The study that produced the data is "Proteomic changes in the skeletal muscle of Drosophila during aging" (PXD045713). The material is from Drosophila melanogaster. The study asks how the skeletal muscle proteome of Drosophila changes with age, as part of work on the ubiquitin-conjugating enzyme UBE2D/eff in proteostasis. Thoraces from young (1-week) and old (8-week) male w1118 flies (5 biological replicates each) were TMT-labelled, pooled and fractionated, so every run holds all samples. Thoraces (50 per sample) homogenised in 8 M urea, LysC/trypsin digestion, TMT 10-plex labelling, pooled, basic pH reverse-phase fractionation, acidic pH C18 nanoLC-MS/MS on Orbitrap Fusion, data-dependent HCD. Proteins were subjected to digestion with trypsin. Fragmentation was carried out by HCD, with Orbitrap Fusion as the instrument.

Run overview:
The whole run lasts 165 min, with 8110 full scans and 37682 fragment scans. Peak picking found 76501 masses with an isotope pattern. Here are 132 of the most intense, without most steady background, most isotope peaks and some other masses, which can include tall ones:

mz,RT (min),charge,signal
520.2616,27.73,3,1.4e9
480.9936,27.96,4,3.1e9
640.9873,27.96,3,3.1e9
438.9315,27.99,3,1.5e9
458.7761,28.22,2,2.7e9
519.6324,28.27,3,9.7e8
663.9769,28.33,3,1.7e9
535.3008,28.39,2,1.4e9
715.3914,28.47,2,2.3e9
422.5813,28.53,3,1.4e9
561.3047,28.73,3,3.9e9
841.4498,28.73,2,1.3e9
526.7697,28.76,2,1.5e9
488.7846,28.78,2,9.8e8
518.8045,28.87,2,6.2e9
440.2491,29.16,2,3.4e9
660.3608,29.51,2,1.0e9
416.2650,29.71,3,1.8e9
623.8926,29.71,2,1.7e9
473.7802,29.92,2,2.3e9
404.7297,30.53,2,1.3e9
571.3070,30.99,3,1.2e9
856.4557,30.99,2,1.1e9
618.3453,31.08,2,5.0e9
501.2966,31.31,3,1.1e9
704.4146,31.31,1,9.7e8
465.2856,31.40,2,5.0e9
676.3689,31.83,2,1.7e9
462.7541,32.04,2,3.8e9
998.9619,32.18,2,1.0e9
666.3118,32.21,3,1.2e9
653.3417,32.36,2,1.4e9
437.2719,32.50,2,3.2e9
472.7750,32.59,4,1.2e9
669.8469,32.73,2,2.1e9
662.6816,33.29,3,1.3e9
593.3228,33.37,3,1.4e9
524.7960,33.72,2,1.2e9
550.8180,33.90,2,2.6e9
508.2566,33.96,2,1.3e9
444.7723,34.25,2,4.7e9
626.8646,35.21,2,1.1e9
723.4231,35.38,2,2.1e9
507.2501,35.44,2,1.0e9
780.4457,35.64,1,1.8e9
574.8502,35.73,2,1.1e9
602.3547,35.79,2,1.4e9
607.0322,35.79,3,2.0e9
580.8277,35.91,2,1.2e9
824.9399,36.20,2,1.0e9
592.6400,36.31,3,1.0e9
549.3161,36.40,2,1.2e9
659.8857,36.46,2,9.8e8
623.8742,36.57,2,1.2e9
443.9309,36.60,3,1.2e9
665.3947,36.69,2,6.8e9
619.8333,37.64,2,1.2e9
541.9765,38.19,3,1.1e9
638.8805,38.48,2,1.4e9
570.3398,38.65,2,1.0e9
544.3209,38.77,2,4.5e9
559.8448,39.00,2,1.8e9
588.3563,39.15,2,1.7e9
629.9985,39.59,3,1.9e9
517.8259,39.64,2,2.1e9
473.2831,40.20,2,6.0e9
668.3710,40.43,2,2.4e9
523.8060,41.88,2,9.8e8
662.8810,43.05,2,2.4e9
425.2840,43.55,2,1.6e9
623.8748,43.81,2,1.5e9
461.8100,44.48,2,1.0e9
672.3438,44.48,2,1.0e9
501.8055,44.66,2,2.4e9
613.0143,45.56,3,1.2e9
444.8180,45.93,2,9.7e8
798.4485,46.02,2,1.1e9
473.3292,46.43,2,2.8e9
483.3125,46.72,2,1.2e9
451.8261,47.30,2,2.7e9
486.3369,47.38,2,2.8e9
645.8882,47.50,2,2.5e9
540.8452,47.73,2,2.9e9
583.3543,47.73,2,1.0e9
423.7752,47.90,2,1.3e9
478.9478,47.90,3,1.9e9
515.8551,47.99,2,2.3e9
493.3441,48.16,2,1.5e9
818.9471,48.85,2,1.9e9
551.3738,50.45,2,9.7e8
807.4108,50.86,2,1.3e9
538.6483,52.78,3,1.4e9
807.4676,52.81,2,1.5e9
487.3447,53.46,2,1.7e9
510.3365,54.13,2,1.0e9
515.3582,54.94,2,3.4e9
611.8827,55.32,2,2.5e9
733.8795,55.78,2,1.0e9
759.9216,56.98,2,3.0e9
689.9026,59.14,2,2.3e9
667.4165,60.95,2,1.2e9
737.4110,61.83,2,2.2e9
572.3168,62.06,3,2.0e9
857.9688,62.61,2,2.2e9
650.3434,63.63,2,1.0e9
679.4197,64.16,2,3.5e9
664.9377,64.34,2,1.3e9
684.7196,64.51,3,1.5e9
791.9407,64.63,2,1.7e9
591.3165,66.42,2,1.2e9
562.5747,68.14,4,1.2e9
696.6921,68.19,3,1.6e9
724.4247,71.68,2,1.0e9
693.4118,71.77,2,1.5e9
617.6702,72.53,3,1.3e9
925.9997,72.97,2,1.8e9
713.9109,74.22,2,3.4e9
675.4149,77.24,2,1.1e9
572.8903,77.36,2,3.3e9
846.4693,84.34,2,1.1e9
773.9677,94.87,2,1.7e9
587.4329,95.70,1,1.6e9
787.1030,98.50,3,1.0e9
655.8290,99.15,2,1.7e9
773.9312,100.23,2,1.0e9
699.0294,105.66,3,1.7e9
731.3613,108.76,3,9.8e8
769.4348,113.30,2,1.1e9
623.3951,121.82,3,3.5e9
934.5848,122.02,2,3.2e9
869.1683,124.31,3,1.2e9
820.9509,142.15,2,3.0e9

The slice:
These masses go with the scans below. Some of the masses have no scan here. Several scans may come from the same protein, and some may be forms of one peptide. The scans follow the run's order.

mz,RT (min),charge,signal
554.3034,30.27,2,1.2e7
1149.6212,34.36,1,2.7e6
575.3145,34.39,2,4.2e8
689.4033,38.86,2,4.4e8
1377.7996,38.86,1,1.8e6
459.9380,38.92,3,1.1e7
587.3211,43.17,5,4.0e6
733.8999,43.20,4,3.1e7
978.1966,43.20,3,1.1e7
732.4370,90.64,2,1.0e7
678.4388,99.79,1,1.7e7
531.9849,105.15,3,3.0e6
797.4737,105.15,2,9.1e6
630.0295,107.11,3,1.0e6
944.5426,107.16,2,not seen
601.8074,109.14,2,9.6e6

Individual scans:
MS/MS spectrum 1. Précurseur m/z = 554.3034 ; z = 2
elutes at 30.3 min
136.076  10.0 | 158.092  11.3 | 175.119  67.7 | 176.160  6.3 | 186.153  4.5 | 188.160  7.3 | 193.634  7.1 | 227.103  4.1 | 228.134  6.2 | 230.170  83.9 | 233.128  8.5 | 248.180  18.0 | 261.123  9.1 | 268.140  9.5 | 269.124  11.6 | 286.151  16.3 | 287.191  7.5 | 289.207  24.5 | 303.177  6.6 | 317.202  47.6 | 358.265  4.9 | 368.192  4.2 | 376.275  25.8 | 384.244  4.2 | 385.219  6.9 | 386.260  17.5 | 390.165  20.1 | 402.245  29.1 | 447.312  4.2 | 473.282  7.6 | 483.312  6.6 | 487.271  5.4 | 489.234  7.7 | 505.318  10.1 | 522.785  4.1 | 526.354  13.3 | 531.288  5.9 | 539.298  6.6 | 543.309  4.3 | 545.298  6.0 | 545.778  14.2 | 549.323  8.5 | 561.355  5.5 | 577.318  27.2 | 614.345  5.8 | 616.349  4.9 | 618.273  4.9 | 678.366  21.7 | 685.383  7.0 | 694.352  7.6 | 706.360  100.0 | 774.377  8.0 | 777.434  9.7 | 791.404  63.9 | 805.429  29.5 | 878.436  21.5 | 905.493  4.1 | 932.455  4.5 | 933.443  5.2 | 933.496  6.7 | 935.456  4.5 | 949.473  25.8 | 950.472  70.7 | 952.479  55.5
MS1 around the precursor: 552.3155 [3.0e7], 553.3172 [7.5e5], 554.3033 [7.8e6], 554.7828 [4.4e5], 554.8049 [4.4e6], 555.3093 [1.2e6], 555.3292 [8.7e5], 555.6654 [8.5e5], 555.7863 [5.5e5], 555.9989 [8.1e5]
Ion assignments: 175.119 is y1+ | 303.177 is y2+ | 402.245 is y3+ | 531.288 is y4+ | 694.352 is y5+ | 791.404 is y6+ | 317.202 is b1+ | 577.318 is b3+ | 706.360 is b4+ | 805.429 is b5+ | 933.496 is b6+ | 158.092 is y1-NH3+ | 286.151 is y2-NH3+ | 385.219 is y3-NH3+ | 774.377 is y6-NH3+ | 289.207 is a1+ | 386.260 is a2+ | 549.323 is a3+ | 678.366 is a4+ | 777.434 is a5+ | 905.493 is a6+ | 545.298 is precursor-H2O++ | 228.134 is internal-VQ | 233.128 is internal-PY-CO | 261.123 is internal-PY | 390.165 is internal-PYE | 489.234 is internal-PYEV | 136.076 is imm(Y) | 230.170 is intact tag
Sequence: [TMT6plex]-SPYEVQR (almost certain)

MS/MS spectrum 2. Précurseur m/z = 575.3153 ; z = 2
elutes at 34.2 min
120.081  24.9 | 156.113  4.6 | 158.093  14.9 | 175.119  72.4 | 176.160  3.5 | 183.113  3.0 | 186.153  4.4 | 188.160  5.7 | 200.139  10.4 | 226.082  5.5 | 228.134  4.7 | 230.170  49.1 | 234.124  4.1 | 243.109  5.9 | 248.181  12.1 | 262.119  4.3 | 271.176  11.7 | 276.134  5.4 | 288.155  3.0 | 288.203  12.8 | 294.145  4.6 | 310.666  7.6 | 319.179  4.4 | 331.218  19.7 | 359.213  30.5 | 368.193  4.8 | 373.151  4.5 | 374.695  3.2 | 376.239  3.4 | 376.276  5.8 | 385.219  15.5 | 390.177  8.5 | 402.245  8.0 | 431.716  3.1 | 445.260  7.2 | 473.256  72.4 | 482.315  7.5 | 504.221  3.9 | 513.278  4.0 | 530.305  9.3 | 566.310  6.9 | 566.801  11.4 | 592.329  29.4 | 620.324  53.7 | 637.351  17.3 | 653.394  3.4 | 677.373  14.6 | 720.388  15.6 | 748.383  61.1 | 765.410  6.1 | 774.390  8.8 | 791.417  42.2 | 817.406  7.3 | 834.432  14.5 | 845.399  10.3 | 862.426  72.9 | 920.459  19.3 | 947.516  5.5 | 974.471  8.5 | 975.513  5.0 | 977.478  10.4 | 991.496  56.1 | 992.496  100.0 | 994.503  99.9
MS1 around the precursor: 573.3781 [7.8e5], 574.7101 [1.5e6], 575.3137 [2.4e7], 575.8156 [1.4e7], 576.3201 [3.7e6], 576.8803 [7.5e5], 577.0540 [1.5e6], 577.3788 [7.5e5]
Ion assignments: 175.119 is y1+ | 288.203 is y2+ | 402.245 is y3+ | 530.305 is y4+ | 677.373 is y5+ | 791.417 is y6+ | 359.213 is b1+ | 473.256 is b2+ | 620.324 is b3+ | 748.383 is b4+ | 862.426 is b5+ | 975.513 is b6+ | 158.093 is y1-NH3+ | 271.176 is y2-NH3+ | 385.219 is y3-NH3+ | 513.278 is y4-NH3+ | 774.390 is y6-NH3+ | 845.399 is b5-NH3+ | 331.218 is a1+ | 445.260 is a2+ | 592.329 is a3+ | 720.388 is a4+ | 834.432 is a5+ | 947.516 is a6+ | 566.310 is precursor-H2O++ | 566.801 is precursor-NH3++ | 200.139 is internal-NI-CO | 228.134 is internal-NI | 234.124 is internal-NF-CO | 243.109 is internal-QN | 262.119 is internal-NF | 276.134 is internal-FQ | 390.177 is internal-NFQ | 504.221 is internal-NFQN | 120.081 is imm(F) | 230.170 is intact tag
Sequence: [TMT6plex]-ENFQNIR (almost certain)

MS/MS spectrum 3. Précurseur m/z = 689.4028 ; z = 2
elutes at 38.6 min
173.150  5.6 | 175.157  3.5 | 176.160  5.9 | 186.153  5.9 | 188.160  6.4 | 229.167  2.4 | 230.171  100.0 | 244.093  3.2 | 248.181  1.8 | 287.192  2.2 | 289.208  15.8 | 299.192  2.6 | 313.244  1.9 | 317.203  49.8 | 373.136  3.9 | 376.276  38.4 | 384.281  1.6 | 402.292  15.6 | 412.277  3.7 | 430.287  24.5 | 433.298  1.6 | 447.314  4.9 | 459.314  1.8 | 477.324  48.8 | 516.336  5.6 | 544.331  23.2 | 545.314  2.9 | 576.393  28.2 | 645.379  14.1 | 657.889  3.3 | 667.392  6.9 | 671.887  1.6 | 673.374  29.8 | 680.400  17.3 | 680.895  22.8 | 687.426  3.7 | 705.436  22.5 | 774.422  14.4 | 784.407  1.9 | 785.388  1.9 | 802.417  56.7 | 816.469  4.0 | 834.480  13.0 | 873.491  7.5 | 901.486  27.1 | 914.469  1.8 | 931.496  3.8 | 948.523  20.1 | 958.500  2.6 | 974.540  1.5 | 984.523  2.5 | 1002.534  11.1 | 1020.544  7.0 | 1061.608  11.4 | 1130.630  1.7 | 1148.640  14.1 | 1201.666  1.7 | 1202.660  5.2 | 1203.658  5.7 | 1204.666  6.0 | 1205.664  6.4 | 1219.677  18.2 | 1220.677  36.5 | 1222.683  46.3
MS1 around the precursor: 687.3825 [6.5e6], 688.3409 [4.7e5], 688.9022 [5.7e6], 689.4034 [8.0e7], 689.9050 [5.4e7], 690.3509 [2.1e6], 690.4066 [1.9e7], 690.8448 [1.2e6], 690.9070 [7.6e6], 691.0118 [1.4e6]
Ion assignments: 376.276 is y1+ | 477.324 is y2+ | 576.393 is y3+ | 705.436 is y4+ | 834.480 is y5+ | 948.523 is y6+ | 1061.608 is y7+ | 317.203 is b1+ | 430.287 is b2+ | 544.331 is b3+ | 673.374 is b4+ | 802.417 is b5+ | 901.486 is b6+ | 1002.534 is b7+ | 459.314 is y2-H2O+ | 687.426 is y4-H2O+ | 816.469 is y5-H2O+ | 931.496 is y6-NH3+ | 412.277 is b2-H2O+ | 784.407 is b5-H2O+ | 785.388 is b5-NH3+ | 984.523 is b7-H2O+ | 289.208 is a1+ | 402.292 is a2+ | 516.336 is a3+ | 645.379 is a4+ | 774.422 is a5+ | 873.491 is a6+ | 974.540 is a7+ | 680.400 is precursor-H2O++ | 680.895 is precursor-NH3++ | 244.093 is internal-NE | 373.136 is internal-NEE | 230.171 is intact tag
Sequence: [TMT6plex]-SLNEEVTK[TMT6plex] (almost certain)

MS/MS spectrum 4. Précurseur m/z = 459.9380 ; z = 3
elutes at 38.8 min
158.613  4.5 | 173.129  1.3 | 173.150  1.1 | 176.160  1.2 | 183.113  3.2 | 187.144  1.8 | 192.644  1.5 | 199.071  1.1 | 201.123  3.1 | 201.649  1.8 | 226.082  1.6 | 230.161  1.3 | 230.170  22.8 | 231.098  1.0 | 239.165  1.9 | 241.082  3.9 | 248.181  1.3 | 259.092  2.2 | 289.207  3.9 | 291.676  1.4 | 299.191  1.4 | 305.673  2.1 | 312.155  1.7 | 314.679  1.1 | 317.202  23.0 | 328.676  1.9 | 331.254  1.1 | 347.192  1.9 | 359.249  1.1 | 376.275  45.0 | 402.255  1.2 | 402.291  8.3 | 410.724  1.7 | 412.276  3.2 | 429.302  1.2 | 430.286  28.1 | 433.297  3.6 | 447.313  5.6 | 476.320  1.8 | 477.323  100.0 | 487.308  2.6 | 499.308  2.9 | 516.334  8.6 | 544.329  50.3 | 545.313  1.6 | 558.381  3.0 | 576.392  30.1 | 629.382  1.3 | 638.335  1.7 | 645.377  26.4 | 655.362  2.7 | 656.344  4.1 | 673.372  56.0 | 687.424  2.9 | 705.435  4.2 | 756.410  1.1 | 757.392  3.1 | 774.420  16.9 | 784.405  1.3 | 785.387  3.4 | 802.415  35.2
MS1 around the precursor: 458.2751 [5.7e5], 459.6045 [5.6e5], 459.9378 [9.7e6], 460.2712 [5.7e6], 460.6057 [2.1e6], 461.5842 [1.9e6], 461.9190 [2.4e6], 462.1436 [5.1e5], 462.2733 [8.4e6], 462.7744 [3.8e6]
The same neutral mass as scan 3, in a different charge state and at about the same time. Shared peaks include scan 3's b2+, b3+, b4+, b5+, y1+, y2+, y3+ and y4+.
Ion assignments: 376.275 is y1+ | 477.323 is y2+ | 239.165 is y2++ | 576.392 is y3+ | 705.435 is y4+ | 317.202 is b1+ | 430.286 is b2+ | 544.329 is b3+ | 673.372 is b4+ | 802.415 is b5+ | 359.249 is y1-NH3+ | 230.161 is y2-H2O++ | 558.381 is y3-H2O+ | 687.424 is y4-H2O+ | 412.276 is b2-H2O+ | 655.362 is b4-H2O+ | 656.344 is b4-NH3+ | 784.405 is b5-H2O+ | 785.387 is b5-NH3+ | 289.207 is a1+ | 402.291 is a2+ | 516.334 is a3+ | 645.377 is a4+ | 774.420 is a5+ | 173.129 is internal-VT-CO | 183.113 is internal-VT-H2O | 201.123 is internal-VT | 231.098 is internal-EE-CO | 241.082 is internal-EE-H2O | 259.092 is internal-EE | 230.170 is intact tag
Sequence: [TMT6plex]-SLNEEVTK[TMT6plex] (almost certain)

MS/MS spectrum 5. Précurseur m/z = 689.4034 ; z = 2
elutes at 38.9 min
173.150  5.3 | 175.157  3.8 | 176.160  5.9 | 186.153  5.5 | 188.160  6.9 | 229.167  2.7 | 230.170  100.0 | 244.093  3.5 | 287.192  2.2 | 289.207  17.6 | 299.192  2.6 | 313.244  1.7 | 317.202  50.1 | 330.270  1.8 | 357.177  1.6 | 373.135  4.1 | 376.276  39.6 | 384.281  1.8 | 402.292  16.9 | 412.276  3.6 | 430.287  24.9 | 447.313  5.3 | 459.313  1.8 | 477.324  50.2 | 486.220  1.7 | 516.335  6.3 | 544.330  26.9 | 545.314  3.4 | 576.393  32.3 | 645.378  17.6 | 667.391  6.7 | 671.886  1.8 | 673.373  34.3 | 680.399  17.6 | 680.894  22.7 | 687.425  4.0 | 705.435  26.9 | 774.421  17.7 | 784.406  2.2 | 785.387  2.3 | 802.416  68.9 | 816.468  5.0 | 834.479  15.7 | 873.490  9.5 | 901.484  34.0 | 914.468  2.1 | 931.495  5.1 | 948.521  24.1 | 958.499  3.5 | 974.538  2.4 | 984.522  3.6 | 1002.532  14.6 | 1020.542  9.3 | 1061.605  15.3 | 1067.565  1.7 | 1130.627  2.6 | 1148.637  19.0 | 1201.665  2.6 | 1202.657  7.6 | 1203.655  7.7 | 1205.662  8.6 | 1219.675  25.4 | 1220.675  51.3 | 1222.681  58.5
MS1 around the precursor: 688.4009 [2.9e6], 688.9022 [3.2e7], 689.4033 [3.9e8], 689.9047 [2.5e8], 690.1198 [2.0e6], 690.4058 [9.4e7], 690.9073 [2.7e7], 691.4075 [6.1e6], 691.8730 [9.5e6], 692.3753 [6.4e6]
The same neutral mass as scan 4, at another charge and at about the same time. The peaks in common include scan 4's b2+, b3+, b4+, b5+, y1+, y2+, y3+ and y4+.
Ion assignments: 376.276 is y1+ | 477.324 is y2+ | 576.393 is y3+ | 705.435 is y4+ | 834.479 is y5+ | 948.521 is y6+ | 1061.605 is y7+ | 317.202 is b1+ | 430.287 is b2+ | 544.330 is b3+ | 673.373 is b4+ | 802.416 is b5+ | 901.484 is b6+ | 1002.532 is b7+ | 459.313 is y2-H2O+ | 687.425 is y4-H2O+ | 816.468 is y5-H2O+ | 931.495 is y6-NH3+ | 412.276 is b2-H2O+ | 784.406 is b5-H2O+ | 785.387 is b5-NH3+ | 984.522 is b7-H2O+ | 289.207 is a1+ | 402.292 is a2+ | 516.335 is a3+ | 645.378 is a4+ | 774.421 is a5+ | 873.490 is a6+ | 974.538 is a7+ | 680.399 is precursor-H2O++ | 680.894 is precursor-NH3++ | 244.093 is internal-NE | 357.177 is internal-LNE | 373.135 is internal-NEE | 486.220 is internal-LNEE | 230.170 is intact tag
Sequence: [TMT6plex]-SLNEEVTK[TMT6plex] (almost certain)

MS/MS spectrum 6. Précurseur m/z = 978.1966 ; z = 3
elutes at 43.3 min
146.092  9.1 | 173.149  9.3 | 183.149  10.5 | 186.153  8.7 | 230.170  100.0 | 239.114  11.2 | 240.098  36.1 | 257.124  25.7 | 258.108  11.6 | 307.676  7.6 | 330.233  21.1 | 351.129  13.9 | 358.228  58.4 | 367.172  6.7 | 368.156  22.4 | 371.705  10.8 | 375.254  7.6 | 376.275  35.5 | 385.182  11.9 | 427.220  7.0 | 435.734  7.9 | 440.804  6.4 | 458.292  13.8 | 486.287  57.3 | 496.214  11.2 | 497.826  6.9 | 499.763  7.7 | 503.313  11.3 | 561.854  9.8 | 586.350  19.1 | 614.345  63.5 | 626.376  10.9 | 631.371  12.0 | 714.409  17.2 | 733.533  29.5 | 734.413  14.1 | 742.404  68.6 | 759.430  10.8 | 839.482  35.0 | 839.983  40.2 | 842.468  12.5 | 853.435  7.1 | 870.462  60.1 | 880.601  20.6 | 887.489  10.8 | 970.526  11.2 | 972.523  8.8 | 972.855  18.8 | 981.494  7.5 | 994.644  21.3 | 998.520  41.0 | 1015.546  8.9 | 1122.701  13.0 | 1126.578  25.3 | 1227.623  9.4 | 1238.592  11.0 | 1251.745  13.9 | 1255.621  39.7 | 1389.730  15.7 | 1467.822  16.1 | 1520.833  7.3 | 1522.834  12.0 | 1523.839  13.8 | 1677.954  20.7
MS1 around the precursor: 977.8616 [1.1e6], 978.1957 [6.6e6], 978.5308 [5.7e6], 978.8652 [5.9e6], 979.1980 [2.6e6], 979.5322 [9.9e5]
Ion assignments: 376.275 is y1+ | 733.533 is y2+ | 880.601 is y3+ | 440.804 is y3++ | 994.644 is y4+ | 497.826 is y4++ | 1122.701 is y5+ | 561.854 is y5++ | 1251.745 is y6+ | 626.376 is y6++ | 1467.822 is y8+ | 734.413 is y8++ | 1677.954 is y10+ | 839.482 is y10++ | 358.228 is b1+ | 486.287 is b2+ | 614.345 is b3+ | 742.404 is b4+ | 870.462 is b5+ | 998.520 is b6+ | 1126.578 is b7+ | 1255.621 is b8+ | 853.435 is b5-NH3+ | 981.494 is b6-NH3+ | 1238.592 is b8-NH3+ | 330.233 is a1+ | 458.292 is a2+ | 586.350 is a3+ | 714.409 is a4+ | 842.468 is a5+ | 970.526 is a6+ | 1227.623 is a8+ | 972.523 is precursor-NH3+++ | 240.098 is internal-QE-H2O | 257.124 is internal-QQ | 258.108 is internal-QE | 385.182 is internal-QQQ | 427.220 is internal-EPLS | 230.170 is intact tag | 839.983 is y10++ iso1 | 972.855 is precursor-NH3+++ iso1
Sequence: [TMT6plex]-QQQQQQQEPLSEEQNFK[TMT6plex]K[TMT6plex] (almost certain)

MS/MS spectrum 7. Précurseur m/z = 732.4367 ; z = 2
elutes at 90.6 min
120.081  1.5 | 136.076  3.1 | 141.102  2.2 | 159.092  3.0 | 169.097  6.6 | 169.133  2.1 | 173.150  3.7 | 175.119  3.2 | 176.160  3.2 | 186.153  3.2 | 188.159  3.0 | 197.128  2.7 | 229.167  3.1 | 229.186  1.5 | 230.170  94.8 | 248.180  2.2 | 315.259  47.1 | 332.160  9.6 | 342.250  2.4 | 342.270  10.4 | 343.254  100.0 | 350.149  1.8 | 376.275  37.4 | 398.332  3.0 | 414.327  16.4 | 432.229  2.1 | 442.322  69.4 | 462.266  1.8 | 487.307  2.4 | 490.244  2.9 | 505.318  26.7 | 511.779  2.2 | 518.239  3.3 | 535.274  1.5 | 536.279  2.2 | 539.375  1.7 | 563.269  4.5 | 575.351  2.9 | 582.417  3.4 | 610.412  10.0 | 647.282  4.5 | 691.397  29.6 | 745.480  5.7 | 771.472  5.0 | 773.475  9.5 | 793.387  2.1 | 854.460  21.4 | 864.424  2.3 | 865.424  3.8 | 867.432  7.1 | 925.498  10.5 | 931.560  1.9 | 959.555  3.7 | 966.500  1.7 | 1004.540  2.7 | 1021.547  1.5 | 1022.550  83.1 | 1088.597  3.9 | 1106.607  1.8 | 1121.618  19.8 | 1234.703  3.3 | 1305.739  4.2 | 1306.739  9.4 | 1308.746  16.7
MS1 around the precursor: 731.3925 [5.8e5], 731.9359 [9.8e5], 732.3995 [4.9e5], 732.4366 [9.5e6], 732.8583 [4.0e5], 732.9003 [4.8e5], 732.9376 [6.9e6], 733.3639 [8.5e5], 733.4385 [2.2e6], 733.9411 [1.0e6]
Ion assignments: 376.275 is y1+ | 505.318 is y2+ | 691.397 is y3+ | 854.460 is y4+ | 925.498 is y5+ | 1022.550 is y6+ | 511.779 is y6++ | 1121.618 is y7+ | 343.254 is b1+ | 442.322 is b2+ | 539.375 is b3+ | 610.412 is b4+ | 773.475 is b5+ | 959.555 is b6+ | 1088.597 is b7+ | 487.307 is y2-H2O+ | 1004.540 is y6-H2O+ | 315.259 is a1+ | 414.327 is a2+ | 582.417 is a4+ | 745.480 is a5+ | 931.560 is a6+ | 141.102 is internal-PA-CO | 169.097 is internal-PA | 169.133 is internal-VP-CO | 197.128 is internal-VP | 332.160 is internal-PAY | 350.149 is internal-YW | 518.239 is internal-PAYW | 647.282 is internal-PAYWE | 136.076 is imm(Y) | 159.092 is imm(W) | 230.170 is intact tag
Sequence: [TMT6plex]-IVPAYWEK[TMT6plex] (almost certain)

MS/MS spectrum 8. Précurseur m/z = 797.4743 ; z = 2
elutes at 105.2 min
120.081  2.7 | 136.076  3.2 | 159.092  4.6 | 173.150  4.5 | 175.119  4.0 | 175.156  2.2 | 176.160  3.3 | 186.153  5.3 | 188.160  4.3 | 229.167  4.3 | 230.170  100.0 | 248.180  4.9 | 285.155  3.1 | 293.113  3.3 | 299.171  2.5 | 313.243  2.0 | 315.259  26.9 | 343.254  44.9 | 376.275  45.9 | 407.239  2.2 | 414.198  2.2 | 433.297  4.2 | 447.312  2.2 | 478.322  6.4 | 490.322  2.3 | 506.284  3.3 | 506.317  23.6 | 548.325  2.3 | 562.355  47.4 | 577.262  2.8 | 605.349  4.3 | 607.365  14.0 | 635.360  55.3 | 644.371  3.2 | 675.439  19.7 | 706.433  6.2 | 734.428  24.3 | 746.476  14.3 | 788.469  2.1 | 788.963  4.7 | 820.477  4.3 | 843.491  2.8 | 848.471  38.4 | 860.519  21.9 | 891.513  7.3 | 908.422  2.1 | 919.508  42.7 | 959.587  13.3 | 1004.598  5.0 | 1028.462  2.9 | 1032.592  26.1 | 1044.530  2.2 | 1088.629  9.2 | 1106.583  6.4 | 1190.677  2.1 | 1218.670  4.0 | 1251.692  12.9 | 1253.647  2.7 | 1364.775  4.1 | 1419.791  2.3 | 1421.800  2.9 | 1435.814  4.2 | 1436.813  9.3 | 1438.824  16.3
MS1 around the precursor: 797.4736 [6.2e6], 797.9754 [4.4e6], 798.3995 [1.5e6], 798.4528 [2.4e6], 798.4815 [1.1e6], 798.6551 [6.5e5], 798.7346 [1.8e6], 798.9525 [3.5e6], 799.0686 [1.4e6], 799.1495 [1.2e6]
Ion assignments: 376.275 is y1+ | 562.355 is y2+ | 675.439 is y3+ | 746.476 is y4+ | 860.519 is y5+ | 959.587 is y6+ | 1088.629 is y7+ | 1251.692 is y8+ | 343.254 is b1+ | 506.317 is b2+ | 635.360 is b3+ | 734.428 is b4+ | 848.471 is b5+ | 919.508 is b6+ | 1032.592 is b7+ | 1218.670 is b8+ | 843.491 is y5-NH3+ | 315.259 is a1+ | 478.322 is a2+ | 607.365 is a3+ | 706.433 is a4+ | 820.477 is a5+ | 891.513 is a6+ | 1004.598 is a7+ | 1190.677 is a8+ | 788.469 is precursor-H2O++ | 788.963 is precursor-NH3++ | 285.155 is internal-VNA | 293.113 is internal-YE | 299.171 is internal-NAL | 414.198 is internal-EVNA | 136.076 is imm(Y) | 159.092 is imm(W) | 230.170 is intact tag
Sequence: [TMT6plex]-LYEVNALWK[TMT6plex] (almost certain)

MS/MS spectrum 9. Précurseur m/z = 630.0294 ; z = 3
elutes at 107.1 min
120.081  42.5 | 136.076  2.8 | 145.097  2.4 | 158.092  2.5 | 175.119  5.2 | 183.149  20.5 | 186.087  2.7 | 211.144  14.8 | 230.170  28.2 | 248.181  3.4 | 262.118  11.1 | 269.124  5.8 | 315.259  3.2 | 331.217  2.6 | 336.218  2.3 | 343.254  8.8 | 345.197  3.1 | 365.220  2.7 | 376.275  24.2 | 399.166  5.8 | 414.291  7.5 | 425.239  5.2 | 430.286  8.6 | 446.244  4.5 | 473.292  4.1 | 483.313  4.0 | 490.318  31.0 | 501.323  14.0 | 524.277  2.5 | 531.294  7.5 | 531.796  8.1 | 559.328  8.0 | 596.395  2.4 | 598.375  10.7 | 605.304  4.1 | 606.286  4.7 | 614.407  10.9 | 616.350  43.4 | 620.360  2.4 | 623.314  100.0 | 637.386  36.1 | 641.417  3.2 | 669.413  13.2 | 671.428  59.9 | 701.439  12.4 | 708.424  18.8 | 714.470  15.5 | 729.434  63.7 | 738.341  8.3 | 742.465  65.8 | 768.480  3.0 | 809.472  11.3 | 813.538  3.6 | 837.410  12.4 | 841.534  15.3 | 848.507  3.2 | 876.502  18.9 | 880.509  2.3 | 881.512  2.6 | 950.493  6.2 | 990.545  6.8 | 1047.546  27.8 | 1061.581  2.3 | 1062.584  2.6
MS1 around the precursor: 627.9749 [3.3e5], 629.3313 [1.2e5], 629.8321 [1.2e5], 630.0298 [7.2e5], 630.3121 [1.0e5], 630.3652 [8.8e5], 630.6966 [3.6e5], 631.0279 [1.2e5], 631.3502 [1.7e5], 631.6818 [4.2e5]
Ion assignments: 175.119 is y1+ | 623.314 is y5+ | 738.341 is y6+ | 837.410 is y7+ | 950.493 is y8+ | 1047.546 is y9+ | 524.277 is y9++ | 343.254 is b1+ | 414.291 is b2+ | 501.323 is b3+ | 614.407 is b4+ | 671.428 is b5+ | 742.465 is b6+ | 841.534 is b7+ | 158.092 is y1-NH3+ | 605.304 is y5-H2O+ | 606.286 is y5-NH3+ | 483.313 is b3-H2O+ | 596.395 is b4-H2O+ | 315.259 is a1+ | 714.470 is a6+ | 813.538 is a7+ | 183.149 is internal-PL-CO | 211.144 is internal-PL | 425.239 is internal-PLVD | 136.076 is imm(Y) | 230.170 is intact tag
Sequence: [TMT6plex]-IASLGAVPLVDPSYTR (almost certain)

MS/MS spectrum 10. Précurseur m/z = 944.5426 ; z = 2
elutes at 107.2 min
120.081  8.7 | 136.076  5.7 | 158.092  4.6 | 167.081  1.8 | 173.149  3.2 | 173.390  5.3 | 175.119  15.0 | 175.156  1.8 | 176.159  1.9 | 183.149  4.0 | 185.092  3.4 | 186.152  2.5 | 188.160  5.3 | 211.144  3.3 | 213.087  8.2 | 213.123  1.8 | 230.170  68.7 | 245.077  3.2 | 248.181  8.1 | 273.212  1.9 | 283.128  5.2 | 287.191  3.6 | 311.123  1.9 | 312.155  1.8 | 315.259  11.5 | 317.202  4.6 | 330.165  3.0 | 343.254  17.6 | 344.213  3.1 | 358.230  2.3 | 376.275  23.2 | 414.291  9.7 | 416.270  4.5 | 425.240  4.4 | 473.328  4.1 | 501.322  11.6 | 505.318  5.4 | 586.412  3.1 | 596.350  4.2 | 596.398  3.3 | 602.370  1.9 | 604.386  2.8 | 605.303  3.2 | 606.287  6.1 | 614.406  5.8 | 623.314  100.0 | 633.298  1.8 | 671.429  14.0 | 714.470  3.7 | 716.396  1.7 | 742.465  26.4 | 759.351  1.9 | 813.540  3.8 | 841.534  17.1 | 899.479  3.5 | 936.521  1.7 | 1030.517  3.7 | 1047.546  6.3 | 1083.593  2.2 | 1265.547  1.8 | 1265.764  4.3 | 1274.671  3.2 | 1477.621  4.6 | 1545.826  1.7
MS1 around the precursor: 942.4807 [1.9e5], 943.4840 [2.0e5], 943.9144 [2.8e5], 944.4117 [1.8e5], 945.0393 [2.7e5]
Same neutral mass as scan 9, in a different charge state and at about the same time. The peaks in common include that scan's b3+, b4+, b5+, b6+, b7+, y1+, y5+ and y9+.
Ion assignments: 175.119 is y1+ | 623.314 is y5+ | 1047.546 is y9+ | 1274.671 is y12+ | 1545.826 is y15+ | 343.254 is b1+ | 414.291 is b2+ | 501.322 is b3+ | 614.406 is b4+ | 671.429 is b5+ | 742.465 is b6+ | 841.534 is b7+ | 1265.764 is b11+ | 158.092 is y1-NH3+ | 605.303 is y5-H2O+ | 606.287 is y5-NH3+ | 1030.517 is y9-NH3+ | 596.398 is b4-H2O+ | 315.259 is a1+ | 473.328 is a3+ | 586.412 is a4+ | 714.470 is a6+ | 813.540 is a7+ | 167.081 is internal-PS-H2O | 183.149 is internal-PL-CO | 185.092 is internal-PS | 211.144 is internal-PL | 213.087 is internal-DP | 312.155 is internal-VDP | 425.240 is internal-PLVD | 136.076 is imm(Y) | 230.170 is intact tag
Sequence: [TMT6plex]-IASLGAVPLVDPSYTR (almost certain)

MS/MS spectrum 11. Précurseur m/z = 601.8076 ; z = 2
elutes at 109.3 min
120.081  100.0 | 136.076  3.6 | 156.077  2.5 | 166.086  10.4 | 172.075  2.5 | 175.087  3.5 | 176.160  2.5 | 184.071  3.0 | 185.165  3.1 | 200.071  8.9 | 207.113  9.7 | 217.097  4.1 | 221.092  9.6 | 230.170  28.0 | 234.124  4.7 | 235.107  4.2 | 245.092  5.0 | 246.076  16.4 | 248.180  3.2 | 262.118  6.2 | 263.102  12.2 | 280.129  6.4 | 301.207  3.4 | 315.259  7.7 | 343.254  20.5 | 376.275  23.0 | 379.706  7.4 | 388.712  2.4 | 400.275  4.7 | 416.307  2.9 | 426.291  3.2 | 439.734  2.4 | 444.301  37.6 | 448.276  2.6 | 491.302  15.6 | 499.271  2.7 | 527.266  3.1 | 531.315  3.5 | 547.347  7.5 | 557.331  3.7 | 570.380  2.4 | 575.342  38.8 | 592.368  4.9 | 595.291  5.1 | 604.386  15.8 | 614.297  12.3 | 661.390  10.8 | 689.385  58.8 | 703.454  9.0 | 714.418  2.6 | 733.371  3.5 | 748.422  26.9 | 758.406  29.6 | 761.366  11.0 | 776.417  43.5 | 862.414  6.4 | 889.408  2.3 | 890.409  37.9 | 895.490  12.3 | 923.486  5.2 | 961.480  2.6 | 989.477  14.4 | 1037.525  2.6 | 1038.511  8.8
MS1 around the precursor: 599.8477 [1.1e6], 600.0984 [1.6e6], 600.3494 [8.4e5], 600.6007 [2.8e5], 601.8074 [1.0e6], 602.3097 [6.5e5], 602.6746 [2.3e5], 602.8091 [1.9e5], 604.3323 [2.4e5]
Ion assignments: 166.086 is y1+ | 280.129 is y2+ | 343.254 is b1+ | 444.301 is b2+ | 575.342 is b3+ | 689.385 is b4+ | 776.417 is b5+ | 923.486 is b6+ | 1037.525 is b7+ | 262.118 is y2-H2O+ | 263.102 is y2-NH3+ | 426.291 is b2-H2O+ | 557.331 is b3-H2O+ | 758.406 is b5-H2O+ | 315.259 is a1+ | 416.307 is a2+ | 547.347 is a3+ | 661.390 is a4+ | 748.422 is a5+ | 895.490 is a6+ | 207.113 is internal-SF-CO | 217.097 is internal-SF-H2O | 235.107 is internal-SF | 120.081 is imm(F) | 230.170 is intact tag
Sequence: [TMT6plex]-LTMNSFNF (almost certain)

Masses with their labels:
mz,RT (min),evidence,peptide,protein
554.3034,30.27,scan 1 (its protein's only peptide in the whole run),[TMT6plex]-SPYEVQR,Rm62 (rests on one peptide)
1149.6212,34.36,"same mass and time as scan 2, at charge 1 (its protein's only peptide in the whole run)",[TMT6plex]-ENFQNIR,nrv1 (rests on one peptide)
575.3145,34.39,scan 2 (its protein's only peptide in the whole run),[TMT6plex]-ENFQNIR,nrv1 (rests on one peptide)
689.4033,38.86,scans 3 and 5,[TMT6plex]-SLNEEVTK[TMT6plex],Zasp67
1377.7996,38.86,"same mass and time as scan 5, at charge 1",[TMT6plex]-SLNEEVTK[TMT6plex],Zasp67
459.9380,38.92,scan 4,[TMT6plex]-SLNEEVTK[TMT6plex],Zasp67
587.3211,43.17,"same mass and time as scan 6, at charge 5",[TMT6plex]-QQQQQQQEPLSEEQNFK[TMT6plex]K[TMT6plex],Zasp67
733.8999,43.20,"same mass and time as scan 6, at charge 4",[TMT6plex]-QQQQQQQEPLSEEQNFK[TMT6plex]K[TMT6plex],Zasp67
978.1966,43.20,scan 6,[TMT6plex]-QQQQQQQEPLSEEQNFK[TMT6plex]K[TMT6plex],Zasp67
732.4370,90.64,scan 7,[TMT6plex]-IVPAYWEK[TMT6plex],Hml
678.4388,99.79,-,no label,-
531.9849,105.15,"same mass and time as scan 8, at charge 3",[TMT6plex]-LYEVNALWK[TMT6plex],Hml
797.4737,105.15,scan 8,[TMT6plex]-LYEVNALWK[TMT6plex],Hml
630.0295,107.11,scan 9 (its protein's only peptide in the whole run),[TMT6plex]-IASLGAVPLVDPSYTR,SMC3 (rests on one peptide)
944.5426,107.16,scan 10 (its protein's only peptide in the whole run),[TMT6plex]-IASLGAVPLVDPSYTR,SMC3 (rests on one peptide)
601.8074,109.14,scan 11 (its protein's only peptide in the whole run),[TMT6plex]-LTMNSFNF,Kap-alpha3 (rests on one peptide)

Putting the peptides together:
- Scans 3, 4, 5 and 6: 2 peptides of Z band alternatively spliced PDZ-motif protein 67, isoform G (Zasp67, Q9VT49). These scans cover residues 264-271 and 583-600 of its 730 residues.
- Scans 7 and 8: 2 peptides of Hemolectin (Hml, Q9U5D0). These scans cover residues 2386-2393 and 3653-3661 of its 3843 residues.